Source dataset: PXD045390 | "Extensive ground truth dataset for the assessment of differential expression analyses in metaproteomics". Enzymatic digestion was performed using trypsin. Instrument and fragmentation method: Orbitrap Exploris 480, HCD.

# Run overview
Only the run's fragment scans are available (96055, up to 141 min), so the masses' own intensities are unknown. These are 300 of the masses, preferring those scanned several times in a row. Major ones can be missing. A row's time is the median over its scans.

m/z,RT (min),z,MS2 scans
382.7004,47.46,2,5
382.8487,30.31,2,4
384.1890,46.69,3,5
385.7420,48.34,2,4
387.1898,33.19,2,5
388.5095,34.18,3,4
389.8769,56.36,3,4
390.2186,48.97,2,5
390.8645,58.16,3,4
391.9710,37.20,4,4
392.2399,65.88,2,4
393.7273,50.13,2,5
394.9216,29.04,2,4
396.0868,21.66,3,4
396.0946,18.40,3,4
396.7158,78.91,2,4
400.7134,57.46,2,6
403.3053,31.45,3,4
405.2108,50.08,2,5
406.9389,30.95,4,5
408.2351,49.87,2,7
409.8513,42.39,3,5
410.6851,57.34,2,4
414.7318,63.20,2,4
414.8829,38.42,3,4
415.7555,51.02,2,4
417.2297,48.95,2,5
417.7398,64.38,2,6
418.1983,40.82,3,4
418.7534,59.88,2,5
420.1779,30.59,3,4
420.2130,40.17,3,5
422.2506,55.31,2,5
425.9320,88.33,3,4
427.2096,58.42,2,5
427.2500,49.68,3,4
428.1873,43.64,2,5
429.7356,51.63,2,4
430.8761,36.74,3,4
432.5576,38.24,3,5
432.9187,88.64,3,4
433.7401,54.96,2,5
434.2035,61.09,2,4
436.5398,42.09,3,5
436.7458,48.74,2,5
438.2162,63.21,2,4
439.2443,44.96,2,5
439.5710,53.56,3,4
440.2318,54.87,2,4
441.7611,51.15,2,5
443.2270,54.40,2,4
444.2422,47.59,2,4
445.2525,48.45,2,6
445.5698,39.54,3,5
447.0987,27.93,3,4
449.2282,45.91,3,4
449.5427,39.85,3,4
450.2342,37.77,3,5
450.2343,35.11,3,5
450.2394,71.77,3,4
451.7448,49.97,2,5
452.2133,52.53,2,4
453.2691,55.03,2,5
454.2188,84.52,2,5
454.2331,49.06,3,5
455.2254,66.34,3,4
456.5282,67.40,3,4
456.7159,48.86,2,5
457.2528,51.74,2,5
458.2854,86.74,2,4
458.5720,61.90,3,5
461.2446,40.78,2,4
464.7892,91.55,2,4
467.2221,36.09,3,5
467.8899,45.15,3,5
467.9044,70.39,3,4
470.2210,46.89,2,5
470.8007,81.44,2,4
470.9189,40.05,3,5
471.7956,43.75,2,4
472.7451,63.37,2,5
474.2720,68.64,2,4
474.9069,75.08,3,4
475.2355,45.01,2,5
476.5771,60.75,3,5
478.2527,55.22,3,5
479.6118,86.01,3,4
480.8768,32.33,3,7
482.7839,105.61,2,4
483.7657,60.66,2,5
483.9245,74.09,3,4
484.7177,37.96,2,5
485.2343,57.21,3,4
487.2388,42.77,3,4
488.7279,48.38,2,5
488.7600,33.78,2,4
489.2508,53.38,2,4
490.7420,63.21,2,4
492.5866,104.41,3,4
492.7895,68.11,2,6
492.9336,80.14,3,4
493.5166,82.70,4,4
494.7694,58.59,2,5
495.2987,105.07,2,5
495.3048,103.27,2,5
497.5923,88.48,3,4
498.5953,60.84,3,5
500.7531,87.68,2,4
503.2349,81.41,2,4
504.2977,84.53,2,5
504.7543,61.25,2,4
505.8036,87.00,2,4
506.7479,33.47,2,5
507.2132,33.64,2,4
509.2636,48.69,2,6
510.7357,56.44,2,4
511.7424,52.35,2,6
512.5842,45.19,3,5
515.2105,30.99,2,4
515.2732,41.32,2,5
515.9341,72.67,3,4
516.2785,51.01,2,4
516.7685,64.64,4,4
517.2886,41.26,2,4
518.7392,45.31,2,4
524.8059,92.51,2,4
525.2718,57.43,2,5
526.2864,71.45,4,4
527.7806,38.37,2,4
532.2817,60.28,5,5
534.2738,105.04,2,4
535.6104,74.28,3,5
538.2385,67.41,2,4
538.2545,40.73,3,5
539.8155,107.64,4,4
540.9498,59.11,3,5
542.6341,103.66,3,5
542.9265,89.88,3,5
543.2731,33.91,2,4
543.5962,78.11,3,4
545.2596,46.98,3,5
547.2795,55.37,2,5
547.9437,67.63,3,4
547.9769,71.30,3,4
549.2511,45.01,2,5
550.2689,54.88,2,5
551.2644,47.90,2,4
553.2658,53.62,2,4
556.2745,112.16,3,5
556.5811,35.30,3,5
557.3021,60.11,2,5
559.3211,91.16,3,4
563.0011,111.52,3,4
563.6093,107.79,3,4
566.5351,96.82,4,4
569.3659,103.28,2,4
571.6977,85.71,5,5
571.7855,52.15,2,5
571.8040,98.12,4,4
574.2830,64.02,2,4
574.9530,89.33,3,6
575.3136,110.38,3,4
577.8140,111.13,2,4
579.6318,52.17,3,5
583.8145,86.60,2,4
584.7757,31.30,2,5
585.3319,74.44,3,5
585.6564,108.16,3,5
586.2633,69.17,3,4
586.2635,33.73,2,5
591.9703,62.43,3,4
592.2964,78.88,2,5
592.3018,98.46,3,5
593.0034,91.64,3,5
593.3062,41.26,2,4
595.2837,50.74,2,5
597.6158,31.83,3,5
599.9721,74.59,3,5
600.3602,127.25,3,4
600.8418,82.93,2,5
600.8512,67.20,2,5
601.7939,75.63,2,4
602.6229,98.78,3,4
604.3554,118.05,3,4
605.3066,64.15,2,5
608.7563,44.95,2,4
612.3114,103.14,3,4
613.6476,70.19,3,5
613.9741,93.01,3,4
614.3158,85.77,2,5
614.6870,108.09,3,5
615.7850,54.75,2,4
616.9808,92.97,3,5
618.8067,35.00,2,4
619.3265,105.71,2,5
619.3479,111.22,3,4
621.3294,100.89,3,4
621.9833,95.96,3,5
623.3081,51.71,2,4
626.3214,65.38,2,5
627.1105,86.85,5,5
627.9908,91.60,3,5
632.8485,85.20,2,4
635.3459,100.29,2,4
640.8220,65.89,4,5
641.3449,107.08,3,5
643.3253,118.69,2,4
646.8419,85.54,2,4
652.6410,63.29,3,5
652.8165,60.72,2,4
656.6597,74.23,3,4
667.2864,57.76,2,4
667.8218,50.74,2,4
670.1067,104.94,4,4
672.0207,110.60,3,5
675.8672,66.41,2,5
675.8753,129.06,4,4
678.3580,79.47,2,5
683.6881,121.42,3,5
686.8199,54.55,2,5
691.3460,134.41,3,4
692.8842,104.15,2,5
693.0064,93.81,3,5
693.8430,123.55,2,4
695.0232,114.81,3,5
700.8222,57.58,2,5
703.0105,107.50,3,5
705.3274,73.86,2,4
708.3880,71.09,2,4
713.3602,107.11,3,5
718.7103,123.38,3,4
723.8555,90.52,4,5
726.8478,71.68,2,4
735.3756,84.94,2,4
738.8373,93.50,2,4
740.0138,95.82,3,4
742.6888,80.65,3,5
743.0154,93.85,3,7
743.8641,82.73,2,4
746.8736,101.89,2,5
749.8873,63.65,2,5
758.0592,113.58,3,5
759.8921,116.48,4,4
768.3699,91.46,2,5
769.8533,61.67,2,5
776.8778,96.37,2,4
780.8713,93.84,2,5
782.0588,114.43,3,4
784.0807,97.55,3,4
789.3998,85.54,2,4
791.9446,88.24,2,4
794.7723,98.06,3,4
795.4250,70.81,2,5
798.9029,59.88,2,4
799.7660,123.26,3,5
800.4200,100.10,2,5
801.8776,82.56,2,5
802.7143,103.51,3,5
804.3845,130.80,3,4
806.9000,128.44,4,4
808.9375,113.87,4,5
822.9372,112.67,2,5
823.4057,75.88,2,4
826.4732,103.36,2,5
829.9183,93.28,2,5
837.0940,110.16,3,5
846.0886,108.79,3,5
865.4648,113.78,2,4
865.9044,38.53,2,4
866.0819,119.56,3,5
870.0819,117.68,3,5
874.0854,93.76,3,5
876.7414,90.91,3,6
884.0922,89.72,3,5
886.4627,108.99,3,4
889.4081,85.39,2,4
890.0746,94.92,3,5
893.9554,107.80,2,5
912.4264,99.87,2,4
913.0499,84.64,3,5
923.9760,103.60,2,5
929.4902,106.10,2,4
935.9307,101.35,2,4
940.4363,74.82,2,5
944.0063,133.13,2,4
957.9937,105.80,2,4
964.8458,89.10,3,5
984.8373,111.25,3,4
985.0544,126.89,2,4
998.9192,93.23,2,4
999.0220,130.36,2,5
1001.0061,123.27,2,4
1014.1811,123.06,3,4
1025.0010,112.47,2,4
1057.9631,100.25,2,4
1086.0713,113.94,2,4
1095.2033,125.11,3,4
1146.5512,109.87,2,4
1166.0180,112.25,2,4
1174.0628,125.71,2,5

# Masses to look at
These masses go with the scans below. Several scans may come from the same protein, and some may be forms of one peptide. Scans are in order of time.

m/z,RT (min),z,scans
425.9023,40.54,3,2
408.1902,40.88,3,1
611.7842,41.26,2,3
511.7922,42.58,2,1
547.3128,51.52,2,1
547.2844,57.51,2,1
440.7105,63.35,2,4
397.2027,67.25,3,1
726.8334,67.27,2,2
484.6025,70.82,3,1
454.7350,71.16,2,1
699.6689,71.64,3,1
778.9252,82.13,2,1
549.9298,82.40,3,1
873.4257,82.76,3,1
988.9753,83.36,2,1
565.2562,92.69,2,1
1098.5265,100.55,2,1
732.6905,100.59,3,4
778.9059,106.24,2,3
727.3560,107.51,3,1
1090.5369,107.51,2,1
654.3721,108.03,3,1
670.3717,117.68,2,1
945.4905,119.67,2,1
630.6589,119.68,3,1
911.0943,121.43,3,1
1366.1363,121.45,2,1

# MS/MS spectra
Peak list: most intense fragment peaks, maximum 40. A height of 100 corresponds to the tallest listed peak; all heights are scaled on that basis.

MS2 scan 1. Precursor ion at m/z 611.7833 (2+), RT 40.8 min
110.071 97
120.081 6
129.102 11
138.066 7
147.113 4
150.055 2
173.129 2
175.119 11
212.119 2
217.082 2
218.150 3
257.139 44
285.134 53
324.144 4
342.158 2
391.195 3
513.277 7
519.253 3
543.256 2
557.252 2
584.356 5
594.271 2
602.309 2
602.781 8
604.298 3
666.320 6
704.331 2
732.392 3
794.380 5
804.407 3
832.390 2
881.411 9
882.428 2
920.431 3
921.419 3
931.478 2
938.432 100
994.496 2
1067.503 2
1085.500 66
Peaks accounted for: immonium H 110.07, immonium F 120.08, y1 175.12, int SE 217.08, a2 257.14, b2 285.13, b3-H2O 324.14, b3 342.16, y3 391.20, y4 519.25, y9^2 543.26, b5 557.25, precursor-H2O^2 602.78, y5 666.32, y6 794.38, y7 881.41, y8-H2O 920.43, y8-NH3 921.42, y8 938.43, y9-H2O 1067.50, y9 1085.50
Likeliest peptide: HFGSQFQSER (confidence 0.99)
Source protein: CBS domain protein (pRL100290, Q1M7L4, Rhizobium johnstonii)

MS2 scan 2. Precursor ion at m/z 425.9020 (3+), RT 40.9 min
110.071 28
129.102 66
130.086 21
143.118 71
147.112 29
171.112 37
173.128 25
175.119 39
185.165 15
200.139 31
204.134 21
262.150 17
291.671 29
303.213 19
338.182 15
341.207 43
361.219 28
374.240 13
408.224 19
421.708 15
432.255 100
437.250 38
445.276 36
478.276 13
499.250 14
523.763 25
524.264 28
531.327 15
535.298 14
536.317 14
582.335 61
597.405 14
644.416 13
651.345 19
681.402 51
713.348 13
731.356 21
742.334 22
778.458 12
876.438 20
Peaks accounted for: a2 173.13, y1 175.12, y2 262.15, y3 361.22, y4 432.26, b7-H2O 713.35, b7 731.36, y8 876.44
Likeliest peptide: VTAKDESIAVSR (confidence 0.99)
Source protein: Cellulose synthase catalytic subunit [UDP-forming] (celA, Q1MIR9, Rhizobium johnstonii)

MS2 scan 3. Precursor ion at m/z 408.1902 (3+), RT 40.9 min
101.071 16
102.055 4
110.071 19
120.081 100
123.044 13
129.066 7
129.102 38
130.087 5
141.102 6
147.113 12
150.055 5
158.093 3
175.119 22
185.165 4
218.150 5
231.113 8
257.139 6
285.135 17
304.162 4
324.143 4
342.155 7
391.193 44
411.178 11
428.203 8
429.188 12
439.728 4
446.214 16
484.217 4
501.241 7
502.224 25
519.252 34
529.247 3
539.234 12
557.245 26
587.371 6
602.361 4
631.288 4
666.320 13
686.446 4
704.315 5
The same neutral mass as scan 1, in a different charge state and at about the same time. Shared peaks include that scan's b2, b3, b5, y1, y3, y4 and y5.
Peaks accounted for: immonium Q 101.07, immonium E 102.06, immonium H 110.07, immonium F 120.08, y1-NH3 158.09, y1 175.12, a2 257.14, b2 285.14, y2 304.16, b3-H2O 324.14, b3 342.16, y3 391.19, b4-H2O 411.18, b4 429.19, y4-H2O 501.24, y4-NH3 502.22, y4 519.25, a5 529.25, b5-H2O 539.23, b5 557.25, y5 666.32, b6 704.32
Likeliest peptide: HFGSQFQSER (confidence 0.99)
Source protein: CBS domain protein (pRL100290, Q1M7L4, Rhizobium johnstonii)

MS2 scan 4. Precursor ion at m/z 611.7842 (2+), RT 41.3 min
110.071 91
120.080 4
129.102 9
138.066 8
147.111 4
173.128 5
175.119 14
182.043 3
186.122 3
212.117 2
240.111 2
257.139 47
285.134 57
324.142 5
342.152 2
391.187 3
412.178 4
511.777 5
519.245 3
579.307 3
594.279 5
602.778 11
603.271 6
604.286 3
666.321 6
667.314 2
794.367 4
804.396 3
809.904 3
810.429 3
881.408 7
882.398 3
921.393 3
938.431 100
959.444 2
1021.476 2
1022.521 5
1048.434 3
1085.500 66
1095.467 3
The same precursor as scan 1 and at about the same time. The peaks in common include scan 1's y1, y3, y4, y5, y6, y7, y8 and y9.
Peaks accounted for: immonium H 110.07, immonium F 120.08, y1 175.12, a2 257.14, b2 285.13, b3-H2O 324.14, b3 342.15, y3 391.19, y4 519.25, precursor-H2O^2 602.78, precursor-NH3^2 603.27, y5 666.32, y6 794.37, y7 881.41, y8-NH3 921.39, y8 938.43, b9 1048.43, y9 1085.50
Likeliest peptide: HFGSQFQSER (confidence 0.99)
Source protein: CBS domain protein (pRL100290, Q1M7L4, Rhizobium johnstonii)

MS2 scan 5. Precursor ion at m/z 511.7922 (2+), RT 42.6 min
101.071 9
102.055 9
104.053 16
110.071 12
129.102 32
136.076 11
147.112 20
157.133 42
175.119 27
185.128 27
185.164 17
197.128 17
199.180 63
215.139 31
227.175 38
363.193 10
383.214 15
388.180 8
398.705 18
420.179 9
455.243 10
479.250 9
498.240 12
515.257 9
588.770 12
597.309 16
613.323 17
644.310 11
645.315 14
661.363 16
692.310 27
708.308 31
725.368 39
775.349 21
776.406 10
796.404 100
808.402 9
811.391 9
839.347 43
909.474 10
Peaks accounted for: immonium H 110.07, int LA-CO 157.13, y1 175.12, int LA 185.13, a2 199.18, b2 227.18, y3 383.21, y8^2 398.71, y9^2 455.24, y4 498.24, y5 597.31, y7 725.37, y8 796.40
Likeliest peptide: LLAGAVDHAR (confidence 0.99)
Source protein: N-acetyltransferase domain-containing protein (RL1726, Q1MII9, Rhizobium johnstonii)

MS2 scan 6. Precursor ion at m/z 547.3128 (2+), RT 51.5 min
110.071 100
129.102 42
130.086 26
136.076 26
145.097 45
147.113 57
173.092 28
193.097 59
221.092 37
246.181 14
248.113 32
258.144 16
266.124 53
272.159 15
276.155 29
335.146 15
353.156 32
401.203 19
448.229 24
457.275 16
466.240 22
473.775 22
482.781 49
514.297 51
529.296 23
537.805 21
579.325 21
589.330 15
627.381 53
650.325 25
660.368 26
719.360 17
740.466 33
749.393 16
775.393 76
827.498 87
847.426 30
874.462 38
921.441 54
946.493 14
Peaks accounted for: nothing assigned
Likeliest peptide: no peptide assigned

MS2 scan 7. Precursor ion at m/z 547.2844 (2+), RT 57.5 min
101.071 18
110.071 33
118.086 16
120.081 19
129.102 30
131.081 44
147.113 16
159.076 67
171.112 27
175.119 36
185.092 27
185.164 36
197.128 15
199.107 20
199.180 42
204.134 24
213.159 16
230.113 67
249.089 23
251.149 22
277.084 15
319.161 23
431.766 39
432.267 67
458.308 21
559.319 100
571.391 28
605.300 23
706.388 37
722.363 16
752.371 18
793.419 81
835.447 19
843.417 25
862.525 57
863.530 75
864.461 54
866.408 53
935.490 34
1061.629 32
Peaks accounted for: immonium F 120.08, a2 131.08, b2 159.08, y1 175.12, b3 230.11, y5 559.32, y6 706.39, y7 793.42, y8 864.46, y9 935.49
Likeliest peptide: SAAASFPTSVR (confidence 0.99)
Source protein: SDR family oxidoreductase (E0H31_25315, A0A8G2MRC6, Rhizobium leguminosarum)

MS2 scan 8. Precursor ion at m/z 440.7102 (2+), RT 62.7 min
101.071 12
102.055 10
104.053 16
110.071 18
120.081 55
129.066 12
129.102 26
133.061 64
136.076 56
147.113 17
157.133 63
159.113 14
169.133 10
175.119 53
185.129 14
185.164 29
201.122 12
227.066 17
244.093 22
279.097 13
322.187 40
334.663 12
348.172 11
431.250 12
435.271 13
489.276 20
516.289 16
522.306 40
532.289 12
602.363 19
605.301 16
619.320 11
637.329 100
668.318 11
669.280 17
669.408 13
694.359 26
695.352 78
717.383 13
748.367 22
Peaks accounted for: immonium Q 101.07, immonium F 120.08, y1 175.12, b2-NH3 227.07, b2 244.09, y2 322.19, y3 435.27, y4 522.31, y5-H2O 619.32, y5 637.33, y6-NH3 748.37
Likeliest peptide: DQDSIFR (confidence 0.90)
Source protein: Lipoprotein (RL1063, Q1MKE5, Rhizobium johnstonii)

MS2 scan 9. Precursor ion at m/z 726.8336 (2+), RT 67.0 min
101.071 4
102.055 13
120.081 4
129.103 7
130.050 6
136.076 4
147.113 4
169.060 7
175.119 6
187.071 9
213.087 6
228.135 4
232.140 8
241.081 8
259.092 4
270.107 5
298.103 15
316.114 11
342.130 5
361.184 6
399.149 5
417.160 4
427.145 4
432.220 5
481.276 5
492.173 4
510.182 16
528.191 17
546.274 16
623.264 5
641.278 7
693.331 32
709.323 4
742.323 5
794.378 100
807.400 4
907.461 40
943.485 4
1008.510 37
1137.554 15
Peaks accounted for: a1 102.06, immonium F 120.08, b2-H2O 169.06, y1 175.12, b2 187.07, y2 232.14, int EE-H2O 241.08, int EE 259.09, b3-H2O 298.10, b3 316.11, y3 361.18, int GEET 417.16, b4-H2O 427.15, y4 432.22, b5-H2O 528.19, b6-H2O 641.28, y6 693.33, b7-H2O 742.32, y7 794.38, y8 907.46, y9 1008.51, y10 1137.55
Likeliest peptide: EGEETITFNAEGR (confidence 0.99)
Source protein: SnoaL-like domain-containing protein (RL1076, Q1MKD2, Rhizobium johnstonii)

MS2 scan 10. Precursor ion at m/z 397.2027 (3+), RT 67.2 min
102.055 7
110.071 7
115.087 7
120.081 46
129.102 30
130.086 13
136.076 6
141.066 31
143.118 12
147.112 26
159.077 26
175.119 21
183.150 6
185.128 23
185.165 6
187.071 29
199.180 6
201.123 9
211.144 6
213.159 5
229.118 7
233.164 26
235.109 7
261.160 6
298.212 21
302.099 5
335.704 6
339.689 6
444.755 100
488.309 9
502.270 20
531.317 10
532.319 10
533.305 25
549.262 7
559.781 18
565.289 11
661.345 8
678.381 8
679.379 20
Peaks accounted for: immonium E 102.06, immonium F 120.08, a2 159.08, y1 175.12, int PL-CO 183.15, int LA 185.13, b2 187.07, int PL 211.14, b3 302.10, y5^2 339.69, y7^2 444.76, y8^2 502.27, y9^2 559.78, y5-NH3 661.35
Likeliest peptide: ADDPLAEFRR (confidence 0.99)
Source protein: SDR family oxidoreductase (E0H31_25315, A0A8G2MRC6, Rhizobium leguminosarum)

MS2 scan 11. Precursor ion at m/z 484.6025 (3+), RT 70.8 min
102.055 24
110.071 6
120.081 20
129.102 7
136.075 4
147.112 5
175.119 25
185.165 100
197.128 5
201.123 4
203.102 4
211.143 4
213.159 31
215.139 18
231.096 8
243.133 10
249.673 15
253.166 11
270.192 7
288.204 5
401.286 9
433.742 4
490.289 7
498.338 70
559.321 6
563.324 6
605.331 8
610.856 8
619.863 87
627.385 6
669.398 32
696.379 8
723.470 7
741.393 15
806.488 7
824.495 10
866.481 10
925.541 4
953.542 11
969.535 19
Peaks accounted for: immonium E 102.06, immonium H 110.07, y1 175.12, a2 215.14, b2 243.13, y8^2 433.74, y9^2 490.29, y5 559.32, y11^2 605.33, y6 696.38, y8 866.48
Likeliest peptide: LETEIGLHEIAAR (confidence 0.99)
Source protein: SDR family oxidoreductase (E0H31_25315, A0A8G2MRC6, Rhizobium leguminosarum)
Likely interfering peptide: LVIRPSGTEPLIR/3 at m/z 484.30, with b2 213.16, y2 288.20, y3 401.29, y4 498.34, y5 627.39, b8 824.50, b9 953.54, y9 969.54

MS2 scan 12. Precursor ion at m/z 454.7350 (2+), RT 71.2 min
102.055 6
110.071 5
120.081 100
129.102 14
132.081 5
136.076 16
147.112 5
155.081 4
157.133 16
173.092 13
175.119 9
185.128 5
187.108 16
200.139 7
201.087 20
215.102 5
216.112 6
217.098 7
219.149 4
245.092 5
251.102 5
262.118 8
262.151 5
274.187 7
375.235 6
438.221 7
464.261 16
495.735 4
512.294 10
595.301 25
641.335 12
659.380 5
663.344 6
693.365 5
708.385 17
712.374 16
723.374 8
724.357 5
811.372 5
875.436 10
Peaks accounted for: immonium E 102.06, immonium F 120.08, a2 173.09, y1 175.12, b2 201.09, y4 464.26, y5 595.30, y6 708.39
Likeliest peptide: AEIMAAFR (confidence 0.98)
Source protein: SnoaL-like domain-containing protein (RL1076, Q1MKD2, Rhizobium johnstonii)
Likely interfering peptide: FNLDYAEHISR/3 at m/z 455.56, with b2 262.12, y2 262.15, y3 375.24, y4 512.29, y5 641.34, y6 712.37, y7 875.44

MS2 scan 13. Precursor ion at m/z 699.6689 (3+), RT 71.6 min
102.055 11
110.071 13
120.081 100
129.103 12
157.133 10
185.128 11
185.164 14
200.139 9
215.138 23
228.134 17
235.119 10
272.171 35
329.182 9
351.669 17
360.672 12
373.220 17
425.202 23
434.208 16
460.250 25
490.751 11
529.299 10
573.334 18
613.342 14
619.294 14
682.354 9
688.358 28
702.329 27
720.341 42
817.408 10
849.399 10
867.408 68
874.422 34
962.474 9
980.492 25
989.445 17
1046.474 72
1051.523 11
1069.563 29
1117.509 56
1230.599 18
Peaks accounted for: immonium E 102.06, immonium H 110.07, immonium F 120.08, int LA-CO 157.13, int LA 185.13, b2 235.12, y2 272.17, b8-H2O^2 351.67, b8^2 360.67, y3 373.22, b9-H2O^2 425.20, b5 434.21, y4 460.25, b10^2 490.75, y5 573.33, b7 619.29, y6 688.36, b8-H2O 702.33, b8 720.34, y7 817.41, b9-H2O 849.40, b9 867.41, y8 874.42, b10-H2O 962.47, b10 980.49, y9 989.45, y10 1046.47, b11 1051.52, y11 1117.51, y12 1230.60
Likeliest peptide: HPGAAGQTFLAGDGEDLSTPR (confidence 0.99)
Source protein: SDR family oxidoreductase (E0H31_25315, A0A8G2MRC6, Rhizobium leguminosarum)

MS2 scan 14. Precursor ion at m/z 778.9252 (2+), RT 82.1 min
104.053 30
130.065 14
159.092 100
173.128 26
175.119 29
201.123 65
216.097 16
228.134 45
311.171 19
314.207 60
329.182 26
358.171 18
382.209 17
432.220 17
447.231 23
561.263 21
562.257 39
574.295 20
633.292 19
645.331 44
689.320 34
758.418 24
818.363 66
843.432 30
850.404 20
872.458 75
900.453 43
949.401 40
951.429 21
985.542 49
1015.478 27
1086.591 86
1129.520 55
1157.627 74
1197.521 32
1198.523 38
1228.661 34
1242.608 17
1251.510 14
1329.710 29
Peaks accounted for: y1 175.12, b2 228.13, b3-H2O 311.17, b3 329.18, int NTAA 358.17, b4-H2O 382.21, y5 574.30, y6 645.33, y7 758.42, y8 872.46, y9 985.54, y10 1086.59, y11 1157.63, y12 1228.66, y13 1329.71
Likeliest peptide: INTAATLNLAEQAAR (confidence 0.99)
Source protein: SDR family oxidoreductase (E0H31_25315, A0A8G2MRC6, Rhizobium leguminosarum)
Likely interfering peptide: IGEVHDGAATMDWMEQEQER/3 at m/z 778.00, with y3 432.22, y4 561.26, y5 689.32, y6 818.36, b9 850.40, y7 949.40, b12 1197.52

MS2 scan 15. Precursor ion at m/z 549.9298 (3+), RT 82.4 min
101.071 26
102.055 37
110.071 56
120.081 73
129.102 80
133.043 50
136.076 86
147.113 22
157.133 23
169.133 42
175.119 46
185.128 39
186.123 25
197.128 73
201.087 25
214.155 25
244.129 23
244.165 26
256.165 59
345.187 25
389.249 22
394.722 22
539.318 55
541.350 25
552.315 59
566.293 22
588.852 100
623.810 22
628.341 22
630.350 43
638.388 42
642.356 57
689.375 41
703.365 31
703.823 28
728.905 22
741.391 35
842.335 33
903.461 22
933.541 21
Peaks accounted for: a1 101.07, immonium H 110.07, immonium C(cam) 133.04, immonium Y 136.08, y1 175.12, y3-H2O^2 186.12, a2 214.16, y5^2 345.19, y3 389.25, y6^2 394.72, y4 552.32, y9^2 566.29, y10^2 623.81, y5 689.38, y11^2 703.82, b7-H2O 842.34, y7 903.46
Likeliest peptide: QLC[Carbamidomethyl]DDLDVHYLTR (confidence 0.99)
Source protein: Cellulose synthase catalytic subunit [UDP-forming] (celA, Q1MIR9, Rhizobium johnstonii)

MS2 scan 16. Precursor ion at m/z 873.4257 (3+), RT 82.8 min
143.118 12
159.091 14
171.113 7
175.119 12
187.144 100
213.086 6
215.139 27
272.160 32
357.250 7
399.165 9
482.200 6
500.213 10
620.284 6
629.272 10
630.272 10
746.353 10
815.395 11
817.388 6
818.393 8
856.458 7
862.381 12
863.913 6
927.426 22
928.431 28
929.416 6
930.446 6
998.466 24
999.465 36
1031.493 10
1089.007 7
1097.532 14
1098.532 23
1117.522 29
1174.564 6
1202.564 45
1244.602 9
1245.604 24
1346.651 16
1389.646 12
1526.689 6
Peaks accounted for: nothing assigned
Likeliest peptide: no reliable match
Seems to contain ions of: DPWTFVAGTEEHQAR/2 at m/z 872.41, with y1 175.12, b2 213.09, b3 399.17, b4 500.21, b6 746.35, b7 817.39, y8 927.43, y9 998.47, y10 1097.53, y11 1244.60

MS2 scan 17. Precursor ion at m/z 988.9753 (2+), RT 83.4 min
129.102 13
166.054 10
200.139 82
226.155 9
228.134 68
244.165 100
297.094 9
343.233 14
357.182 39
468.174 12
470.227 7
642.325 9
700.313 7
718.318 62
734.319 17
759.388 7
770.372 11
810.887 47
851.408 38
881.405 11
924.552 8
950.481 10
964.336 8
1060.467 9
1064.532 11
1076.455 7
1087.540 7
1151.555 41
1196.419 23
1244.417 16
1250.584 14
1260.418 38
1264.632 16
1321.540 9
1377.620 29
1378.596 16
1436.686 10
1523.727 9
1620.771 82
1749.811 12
Peaks accounted for: y1-H2O 129.10, a2 200.14, y2-H2O 226.16, b2 228.13, y2 244.17, y3 343.23, b3 357.18, int PSGDI 470.23, y15^2 810.89, y7 851.41, y8 950.48, y9 1064.53, y10 1151.56, y11 1264.63, y13 1436.69, y14 1523.73, y15 1620.77, y16 1749.81
Likeliest peptide: NIEPSGDISNVGC[Carbamidomethyl]QYVPK (confidence 0.99)
Source protein: Cellulose synthase catalytic subunit [UDP-forming] (celA, Q1MIR9, Rhizobium johnstonii)

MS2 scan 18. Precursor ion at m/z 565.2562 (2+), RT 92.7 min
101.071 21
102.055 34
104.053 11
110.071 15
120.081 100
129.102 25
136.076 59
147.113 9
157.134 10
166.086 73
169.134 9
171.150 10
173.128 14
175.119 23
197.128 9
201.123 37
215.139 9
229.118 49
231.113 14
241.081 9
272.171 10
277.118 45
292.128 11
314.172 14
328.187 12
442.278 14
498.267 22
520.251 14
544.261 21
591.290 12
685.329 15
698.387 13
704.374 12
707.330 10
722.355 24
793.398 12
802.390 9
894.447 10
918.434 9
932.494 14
Peaks accounted for: immonium Q 101.07, immonium E 102.06, immonium F 120.08, immonium Y 136.08, y1 166.09, a2 201.12, b2 229.12, y2-H2O 277.12, int YQ 292.13, b3 328.19, b5 544.26, b6 707.33
Likeliest peptide: VEVTDYQEF (confidence 0.98)
Source protein: SnoaL-like domain-containing protein (RL1076, Q1MKD2, Rhizobium johnstonii)

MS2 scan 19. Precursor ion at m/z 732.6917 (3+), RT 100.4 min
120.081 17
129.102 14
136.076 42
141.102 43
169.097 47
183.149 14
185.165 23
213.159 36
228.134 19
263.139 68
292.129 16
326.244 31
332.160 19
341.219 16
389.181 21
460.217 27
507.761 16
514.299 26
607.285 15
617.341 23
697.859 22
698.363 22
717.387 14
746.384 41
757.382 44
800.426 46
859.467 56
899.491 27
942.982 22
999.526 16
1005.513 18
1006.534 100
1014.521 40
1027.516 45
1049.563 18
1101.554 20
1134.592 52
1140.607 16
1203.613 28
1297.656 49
Peaks accounted for: y10^2 507.76, y7 717.39, y10 1014.52, y11 1101.55
Likeliest peptide: SMM[Oxidation]TTDLVTVSPEATVAEAAR (confidence 0.40) / SM[Oxidation]MTTDLVTVSPEATVAEAAR (confidence 0.20)
The site of the modification is ambiguous.
Source protein: CBS domain protein (pRL100290, Q1M7L4, Rhizobium johnstonii), if the peptide is right
Likely interfering peptide: VILIGNVGADPEIR/2 at m/z 733.42, with b2 213.16, b3 326.24, y4 514.30, y7 757.38, y10 1027.52, y11 1140.61

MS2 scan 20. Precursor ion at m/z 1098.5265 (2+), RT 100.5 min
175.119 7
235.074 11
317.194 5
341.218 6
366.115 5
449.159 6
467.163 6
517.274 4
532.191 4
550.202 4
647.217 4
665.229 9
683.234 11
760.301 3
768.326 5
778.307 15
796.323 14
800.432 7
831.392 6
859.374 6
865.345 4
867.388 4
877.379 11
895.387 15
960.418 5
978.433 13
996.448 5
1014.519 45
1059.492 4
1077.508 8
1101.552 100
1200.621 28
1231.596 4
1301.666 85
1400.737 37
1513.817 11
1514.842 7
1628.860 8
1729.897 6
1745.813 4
Peaks accounted for: y1 175.12, b2 235.07, y3 317.19, b3 366.12, b4 467.16, y5 517.27, b5-H2O 550.20, b6-H2O 665.23, b6 683.23, a7 768.33, b7-H2O 778.31, b7 796.32, b8-CH4SO 831.39, b8-H2O 877.38, b8 895.39, b9-H2O 978.43, b9 996.45, y10 1014.52, b10-H2O 1077.51, y11 1101.55, y12 1200.62, y13 1301.67, y14 1400.74, y15 1513.82, y16 1628.86, y17 1729.90
Likeliest peptide: SM[Oxidation]MTTDLVTVSPEATVAEAAR (confidence 0.90) / SMM[Oxidation]TTDLVTVSPEATVAEAAR (confidence 0.05)
The site of the modification is ambiguous.
Source protein: CBS domain protein (pRL100290, Q1M7L4, Rhizobium johnstonii)

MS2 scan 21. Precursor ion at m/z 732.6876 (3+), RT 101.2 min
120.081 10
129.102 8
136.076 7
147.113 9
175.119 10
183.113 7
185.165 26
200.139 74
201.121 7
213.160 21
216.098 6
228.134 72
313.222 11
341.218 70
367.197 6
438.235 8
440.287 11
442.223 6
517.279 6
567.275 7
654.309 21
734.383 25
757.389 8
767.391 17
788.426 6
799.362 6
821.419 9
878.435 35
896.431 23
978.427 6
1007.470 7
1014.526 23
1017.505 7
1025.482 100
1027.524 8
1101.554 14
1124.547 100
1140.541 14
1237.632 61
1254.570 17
The same neutral mass as scan 20, in a different charge state. A modification may sit on another residue here, which would move the fragments between the two sites. Shared peaks include that scan's y1, y5, y10 and y11.
Peaks accounted for: y1 175.12, y5 517.28, y8 788.43, b9-H2O 978.43, y10 1014.53, y11 1101.55
Likeliest peptide: SMM[Oxidation]TTDLVTVSPEATVAEAAR (confidence 0.60) / SM[Oxidation]MTTDLVTVSPEATVAEAAR (confidence 0.30)
The site of the modification is ambiguous.
Source protein: CBS domain protein (pRL100290, Q1M7L4, Rhizobium johnstonii)
Likely interfering peptide: NLLVEELSEAGYK/2 at m/z 732.88, with y1 147.11, b2 228.13, b3 341.22, y3 367.20, y4 438.24, b4 440.29, y5 567.28, y6 654.31, y7 767.39, y8 896.43, y9 1025.48, y10 1124.55, y11 1237.63

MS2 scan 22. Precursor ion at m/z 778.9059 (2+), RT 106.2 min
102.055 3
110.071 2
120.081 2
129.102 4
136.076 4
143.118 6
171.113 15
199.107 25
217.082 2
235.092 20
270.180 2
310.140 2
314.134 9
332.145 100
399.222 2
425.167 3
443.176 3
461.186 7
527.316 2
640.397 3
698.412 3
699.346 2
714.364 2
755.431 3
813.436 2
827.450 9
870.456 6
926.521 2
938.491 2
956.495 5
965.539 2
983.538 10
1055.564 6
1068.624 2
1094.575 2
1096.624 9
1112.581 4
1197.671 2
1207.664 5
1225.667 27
Peaks accounted for: immonium E 102.06, a2 143.12, b2 171.11, int PT 199.11, y2-H2O 217.08, y2 235.09, b3 270.18, y3-H2O 314.13, y3 332.15, b4 399.22, y4-H2O 443.18, y4 461.19, b5 527.32, b6 640.40, b7 755.43, b8 870.46, b9-H2O 965.54, b9 983.54, a10 1068.62, b10 1096.62, a11 1197.67, b11-H2O 1207.66, b11 1225.67
Likeliest peptide: AVVEKLDDLLEPTD (confidence 0.99)
Source protein: CBS domain protein (pRL100290, Q1M7L4, Rhizobium johnstonii)

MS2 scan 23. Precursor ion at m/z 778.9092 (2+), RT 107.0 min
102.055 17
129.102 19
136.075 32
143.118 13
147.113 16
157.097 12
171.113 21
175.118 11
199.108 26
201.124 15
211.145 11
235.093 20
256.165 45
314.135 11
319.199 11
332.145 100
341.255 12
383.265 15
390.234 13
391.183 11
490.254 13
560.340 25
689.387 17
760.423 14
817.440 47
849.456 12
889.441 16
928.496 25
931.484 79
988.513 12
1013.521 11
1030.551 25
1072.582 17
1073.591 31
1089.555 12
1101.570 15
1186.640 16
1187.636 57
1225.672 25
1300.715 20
Same precursor as scan 22. Shared peaks include that scan's b2, b11, y2 and y3.
Peaks accounted for: immonium E 102.06, a2 143.12, b2 171.11, y2 235.09, y3-H2O 314.14, y3 332.15, b11 1225.67
Likeliest peptide: AVVEKLDDLLEPTD (confidence 0.60)
Source protein: CBS domain protein (pRL100290, Q1M7L4, Rhizobium johnstonii), if the peptide is right
Likely interfering peptide: VTLTNAGYSVTEAVNGAEGLATAK/3 at m/z 779.74, with y1 147.11, b2 201.12, y3 319.20, y4 390.23, y6 560.34, y7 689.39, y8 760.42, y9 817.44, y10 931.48, y11 1030.55

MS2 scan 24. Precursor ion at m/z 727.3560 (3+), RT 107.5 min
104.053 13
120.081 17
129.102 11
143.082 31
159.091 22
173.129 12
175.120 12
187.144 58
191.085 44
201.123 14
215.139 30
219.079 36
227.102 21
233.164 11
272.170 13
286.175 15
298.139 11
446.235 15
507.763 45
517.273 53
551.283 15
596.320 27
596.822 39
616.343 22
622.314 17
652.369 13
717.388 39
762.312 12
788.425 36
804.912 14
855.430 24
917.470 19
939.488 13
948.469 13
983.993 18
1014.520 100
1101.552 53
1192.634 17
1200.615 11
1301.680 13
Compared with scan 20, the neutral mass is about 15.99 Da lighter. The peaks in common include scan 20's y1, y5, y10, y11 and y12. Shifted by that mass: that scan's b2 to 219.08.
Peaks accounted for: immonium M 104.05, int AA 143.08, int VT-CO 173.13, y1 175.12, a2 191.09, int VT 201.12, b2 219.08, int PE 227.10, int PEA 298.14, y4 446.24, y10^2 507.76, y5 517.27, y11^2 551.28, y6 616.34, y7 717.39, b7-H2O 762.31, y8 788.43, y9 917.47, y10 1014.52, y11 1101.55, y12 1200.62
Likeliest peptide: SMMTTDLVTVSPEATVAEAAR (confidence 0.99)
Source protein: CBS domain protein (pRL100290, Q1M7L4, Rhizobium johnstonii)

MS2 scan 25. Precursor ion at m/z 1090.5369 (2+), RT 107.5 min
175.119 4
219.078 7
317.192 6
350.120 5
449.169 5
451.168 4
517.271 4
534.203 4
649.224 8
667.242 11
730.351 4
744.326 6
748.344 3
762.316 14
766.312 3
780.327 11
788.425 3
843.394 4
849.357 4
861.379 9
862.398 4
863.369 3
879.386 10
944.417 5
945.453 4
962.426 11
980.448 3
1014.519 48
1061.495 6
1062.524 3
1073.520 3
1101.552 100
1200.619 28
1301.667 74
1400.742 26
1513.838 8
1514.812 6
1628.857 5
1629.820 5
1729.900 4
The same neutral mass as scan 24, in a different charge state and at about the same time. Recurring here: scan 24's b2, y1, y5, y8, y10, y11 and y12.
Peaks accounted for: y1 175.12, b2 219.08, y3 317.19, b3 350.12, int MTTD 449.17, b4 451.17, y5 517.27, b5-H2O 534.20, b6-H2O 649.22, b6 667.24, b7-H2O 762.32, b7 780.33, y8 788.43, b8-H2O 861.38, b8 879.39, b9-H2O 962.43, b9 980.45, y10 1014.52, b10-H2O 1061.50, y11 1101.55, y12 1200.62, y13 1301.67, y14 1400.74, y16 1628.86, y17 1729.90
Likeliest peptide: SMMTTDLVTVSPEATVAEAAR (confidence 0.99)
Source protein: CBS domain protein (pRL100290, Q1M7L4, Rhizobium johnstonii)

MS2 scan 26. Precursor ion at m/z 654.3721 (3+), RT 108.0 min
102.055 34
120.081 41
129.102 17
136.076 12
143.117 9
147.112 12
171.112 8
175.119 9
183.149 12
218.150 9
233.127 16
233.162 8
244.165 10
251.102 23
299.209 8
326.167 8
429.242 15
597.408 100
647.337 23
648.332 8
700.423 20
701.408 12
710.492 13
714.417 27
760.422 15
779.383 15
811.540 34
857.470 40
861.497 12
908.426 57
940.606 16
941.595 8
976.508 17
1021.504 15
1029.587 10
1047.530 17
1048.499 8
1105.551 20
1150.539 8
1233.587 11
Peaks accounted for: immonium E 102.06, immonium F 120.08, immonium Y 136.08, y1 175.12, int YS 251.10, y5^2 299.21, b5^2 326.17, y5 597.41, y6 710.49, b7 779.38, y7 811.54, b8 908.43, b9 1021.50, b11-H2O 1233.59
Likeliest peptide: FRPYSGAELETLPLIVR (confidence 0.90)
Source protein: Cellulose synthase catalytic subunit [UDP-forming] (celA, Q1MIR9, Rhizobium johnstonii)

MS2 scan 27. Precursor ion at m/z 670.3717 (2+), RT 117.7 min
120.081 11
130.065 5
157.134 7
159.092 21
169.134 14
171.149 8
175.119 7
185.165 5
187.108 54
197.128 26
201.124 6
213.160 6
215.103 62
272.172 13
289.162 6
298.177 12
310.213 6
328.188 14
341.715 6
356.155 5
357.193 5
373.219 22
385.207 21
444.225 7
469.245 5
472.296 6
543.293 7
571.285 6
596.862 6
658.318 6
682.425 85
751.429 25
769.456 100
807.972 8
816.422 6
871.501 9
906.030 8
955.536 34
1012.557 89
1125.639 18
Peaks accounted for: immonium W 159.09, y1 175.12, int VL-CO 185.17, a2 187.11, int VT 201.12, int VL 213.16, b2 215.10, y2 272.17, int SPL 298.18, int PLV 310.21, b3 328.19, y6^2 341.72, int LGW 357.19, y3 373.22, b4 385.21, int LGWS 444.23, a5 543.29, b5 571.29, b6 658.32, y6 682.43, y7 769.46, y8 955.54, y9 1012.56, y10 1125.64
Likeliest peptide: DVLGWSPLVTPR (confidence 0.65) / DVLGWSPIVTPR (confidence 0.35)
These differ only by I and L, which have the same mass.
Source protein: SDR family oxidoreductase (E0H31_25315, A0A8G2MRC6, Rhizobium leguminosarum)

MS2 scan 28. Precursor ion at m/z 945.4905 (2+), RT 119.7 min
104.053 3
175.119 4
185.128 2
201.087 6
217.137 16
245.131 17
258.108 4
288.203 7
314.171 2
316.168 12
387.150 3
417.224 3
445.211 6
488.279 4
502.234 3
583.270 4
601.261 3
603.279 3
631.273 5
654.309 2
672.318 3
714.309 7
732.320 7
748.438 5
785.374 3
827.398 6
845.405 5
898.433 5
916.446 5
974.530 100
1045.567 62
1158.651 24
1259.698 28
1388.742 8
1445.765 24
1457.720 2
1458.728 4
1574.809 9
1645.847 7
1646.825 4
Peaks accounted for: immonium M 104.05, y1 175.12, int LA 185.13, int AE 201.09, a2 217.14, b2 245.13, int AEG 258.11, y2 288.20, int LAE 314.17, b3 316.17, int AEGE 387.15, b4 445.21, y4 488.28, b5 502.23, a6 603.28, b6 631.27, b7-H2O 714.31, b7 732.32, y6 748.44, b8-H2O 827.40, b8 845.41, b9-H2O 898.43, b9 916.45, y8 974.53, y9 1045.57, y10 1158.65, y11 1259.70, y12 1388.74, y13 1445.77, y14 1574.81, y15 1645.85
Likeliest peptide: MLAEGETLAPEFLAEIR (confidence 0.99)
Source protein: CBS domain protein (pRL100290, Q1M7L4, Rhizobium johnstonii)

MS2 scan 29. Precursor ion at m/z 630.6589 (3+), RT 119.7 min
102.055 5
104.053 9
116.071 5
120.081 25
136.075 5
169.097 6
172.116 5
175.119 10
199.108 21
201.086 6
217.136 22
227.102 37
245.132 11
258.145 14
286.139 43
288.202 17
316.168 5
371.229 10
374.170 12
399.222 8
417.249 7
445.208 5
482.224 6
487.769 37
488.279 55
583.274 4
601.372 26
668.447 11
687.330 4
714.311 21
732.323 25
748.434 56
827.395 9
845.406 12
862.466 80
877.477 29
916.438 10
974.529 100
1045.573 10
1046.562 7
Same neutral mass as scan 28, in a different charge state and at about the same time. Recurring here: scan 28's b8, b9, y1, y2, y4, y6, y8 and y9.
Peaks accounted for: immonium E 102.06, immonium M 104.05, immonium F 120.08, int AP 169.10, y1 175.12, int PE-CO 199.11, int AE 201.09, a2 217.14, int PE 227.10, b2 245.13, y2 288.20, b3 316.17, int PEF 374.17, y3 417.25, b4 445.21, y8^2 487.77, y4 488.28, y5 601.37, int PEFLAE 687.33, b7-H2O 714.31, b7 732.32, y6 748.43, b8-H2O 827.40, b8 845.41, y7 877.48, b9 916.44, y8 974.53, y9 1045.57
Likeliest peptide: MLAEGETLAPEFLAEIR (confidence 0.99)
Source protein: CBS domain protein (pRL100290, Q1M7L4, Rhizobium johnstonii)

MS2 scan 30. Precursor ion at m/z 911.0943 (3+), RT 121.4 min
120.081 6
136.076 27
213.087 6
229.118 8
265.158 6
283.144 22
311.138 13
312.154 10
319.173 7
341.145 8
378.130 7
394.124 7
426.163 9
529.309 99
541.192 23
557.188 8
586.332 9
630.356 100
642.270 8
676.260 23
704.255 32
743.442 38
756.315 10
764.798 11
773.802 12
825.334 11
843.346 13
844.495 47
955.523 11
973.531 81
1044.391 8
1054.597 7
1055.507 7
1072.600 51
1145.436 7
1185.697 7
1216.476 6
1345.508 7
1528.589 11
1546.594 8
Peaks accounted for: immonium F 120.08, immonium Y 136.08, int PD 213.09, int VE 229.12, y5^2 265.16, a2 283.14, b2 311.14, y3 319.17, int PDQ 341.15, int FDD 378.13, int DDY 394.12, b3 426.16, y5 529.31, b4 541.19, y6 630.36, int PDQTAE 642.27, a5 676.26, b5 704.26, y7 743.44, y8 844.50, y9-H2O 955.52, y9 973.53, b8 1044.39, y10-H2O 1054.60, y10 1072.60, b9 1145.44, b10 1216.48, b11 1345.51, b13-H2O 1528.59, b13 1546.59
Likeliest peptide: YFDDYPDQTAENSLVETLTPLSGR (confidence 0.99)
Source protein: SnoaL-like domain-containing protein (RL1076, Q1MKD2, Rhizobium johnstonii)

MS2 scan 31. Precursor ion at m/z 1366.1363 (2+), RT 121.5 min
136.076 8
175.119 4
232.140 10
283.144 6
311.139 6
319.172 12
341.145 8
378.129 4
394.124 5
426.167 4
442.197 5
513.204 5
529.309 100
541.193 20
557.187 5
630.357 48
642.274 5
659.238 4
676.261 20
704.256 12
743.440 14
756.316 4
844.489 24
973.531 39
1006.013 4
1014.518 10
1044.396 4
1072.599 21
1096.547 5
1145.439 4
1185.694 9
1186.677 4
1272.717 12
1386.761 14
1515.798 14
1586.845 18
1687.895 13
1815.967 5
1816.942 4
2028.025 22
Same neutral mass as scan 30, in a different charge state and at about the same time. Shared peaks include scan 30's b9, y3, y5, y6, y7, y8, y9 and y10.
Peaks accounted for: immonium Y 136.08, y1 175.12, y2 232.14, a2 283.14, b2 311.14, y3 319.17, int PDQ 341.15, int FDD 378.13, int DDY 394.12, b3 426.17, int PDQT 442.20, y5 529.31, b4 541.19, y6 630.36, int PDQTAE 642.27, a5 676.26, b5 704.26, y7 743.44, y8 844.49, y9 973.53, y19-NH3^2 1006.01, y19^2 1014.52, b8 1044.40, y10 1072.60, b9 1145.44, y11 1185.69, y12 1272.72, y13 1386.76, y14 1515.80, y15 1586.85, y16 1687.90, y19 2028.03
Likeliest peptide: YFDDYPDQTAENSLVETLTPLSGR (confidence 0.99)
Source protein: SnoaL-like domain-containing protein (RL1076, Q1MKD2, Rhizobium johnstonii)

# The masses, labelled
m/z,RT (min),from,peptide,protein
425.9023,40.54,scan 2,VTAKDESIAVSR,celA
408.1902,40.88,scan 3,HFGSQFQSER,CBS domain protein (Q1M7L4)
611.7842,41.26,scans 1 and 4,HFGSQFQSER,CBS domain protein (Q1M7L4)
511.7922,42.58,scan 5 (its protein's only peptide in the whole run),LLAGAVDHAR,N-acetyltransferase domain-containing protein (Q1MII9) (rests on one peptide)
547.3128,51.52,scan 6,not assigned,-
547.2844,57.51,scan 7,SAAASFPTSVR,SDR family oxidoreductase (A0A8G2MRC6)
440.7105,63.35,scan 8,DQDSIFR,Lipoprotein (Q1MKE5)
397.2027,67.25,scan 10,ADDPLAEFRR,SDR family oxidoreductase (A0A8G2MRC6)
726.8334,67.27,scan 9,EGEETITFNAEGR,SnoaL-like domain-containing protein (Q1MKD2)
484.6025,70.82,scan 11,LETEIGLHEIAAR,SDR family oxidoreductase (A0A8G2MRC6)
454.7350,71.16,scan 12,AEIMAAFR,SnoaL-like domain-containing protein (Q1MKD2)
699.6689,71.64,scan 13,HPGAAGQTFLAGDGEDLSTPR,SDR family oxidoreductase (A0A8G2MRC6)
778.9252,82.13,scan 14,INTAATLNLAEQAAR,SDR family oxidoreductase (A0A8G2MRC6)
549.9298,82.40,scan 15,QLC[Carbamidomethyl]DDLDVHYLTR,celA
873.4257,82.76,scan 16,not assigned,-
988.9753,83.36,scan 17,NIEPSGDISNVGC[Carbamidomethyl]QYVPK,celA
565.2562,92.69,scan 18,VEVTDYQEF,SnoaL-like domain-containing protein (Q1MKD2)
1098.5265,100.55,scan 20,SM[Oxidation]MTTDLVTVSPEATVAEAAR (site uncertain),CBS domain protein (Q1M7L4)
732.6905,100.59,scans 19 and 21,SMM[Oxidation]TTDLVTVSPEATVAEAAR (site uncertain),CBS domain protein (Q1M7L4)
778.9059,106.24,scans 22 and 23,AVVEKLDDLLEPTD,CBS domain protein (Q1M7L4)
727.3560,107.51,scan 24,SMMTTDLVTVSPEATVAEAAR,CBS domain protein (Q1M7L4)
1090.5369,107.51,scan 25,SMMTTDLVTVSPEATVAEAAR,CBS domain protein (Q1M7L4)
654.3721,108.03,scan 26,FRPYSGAELETLPLIVR,celA
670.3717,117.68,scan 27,DVLGWSPLVTPR (I or L uncertain),SDR family oxidoreductase (A0A8G2MRC6)
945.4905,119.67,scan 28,MLAEGETLAPEFLAEIR,CBS domain protein (Q1M7L4)
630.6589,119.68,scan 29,MLAEGETLAPEFLAEIR,CBS domain protein (Q1M7L4)
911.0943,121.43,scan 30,YFDDYPDQTAENSLVETLTPLSGR,SnoaL-like domain-containing protein (Q1MKD2)
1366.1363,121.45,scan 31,YFDDYPDQTAENSLVETLTPLSGR,SnoaL-like domain-containing protein (Q1MKD2)

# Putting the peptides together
- Scans 1, 3, 4, 20, 21, 22, 24, 25, 28 and 29: 4 peptides of CBS domain protein (pRL100290, Q1M7L4, Rhizobium johnstonii). These scans cover residues 7-27, 58-67, 73-89 and 147-160 of its 160 residues. Scans 19 and 23 may belong here too.
- Scans 2, 15, 17 and 26: 4 peptides of Cellulose synthase catalytic subunit [UDP-forming] (celA, Q1MIR9, Rhizobium johnstonii). These scans cover residues 206-218, 504-515 and 633-667 of its 741 residues.
- Scans 7, 10, 11, 13, 14 and 27: 6 peptides of SDR family oxidoreductase (E0H31_25315, A0A8G2MRC6, Rhizobium leguminosarum). These scans cover residues 34-44, 80-104, 144-156, 218-238 and 290-301 of its 309 residues.
- Scans 9, 12, 18, 30 and 31: 4 peptides of SnoaL-like domain-containing protein (RL1076, Q1MKD2, Rhizobium johnstonii). These scans cover residues 46-53, 55-78, 97-109 and 113-121 of its 121 residues.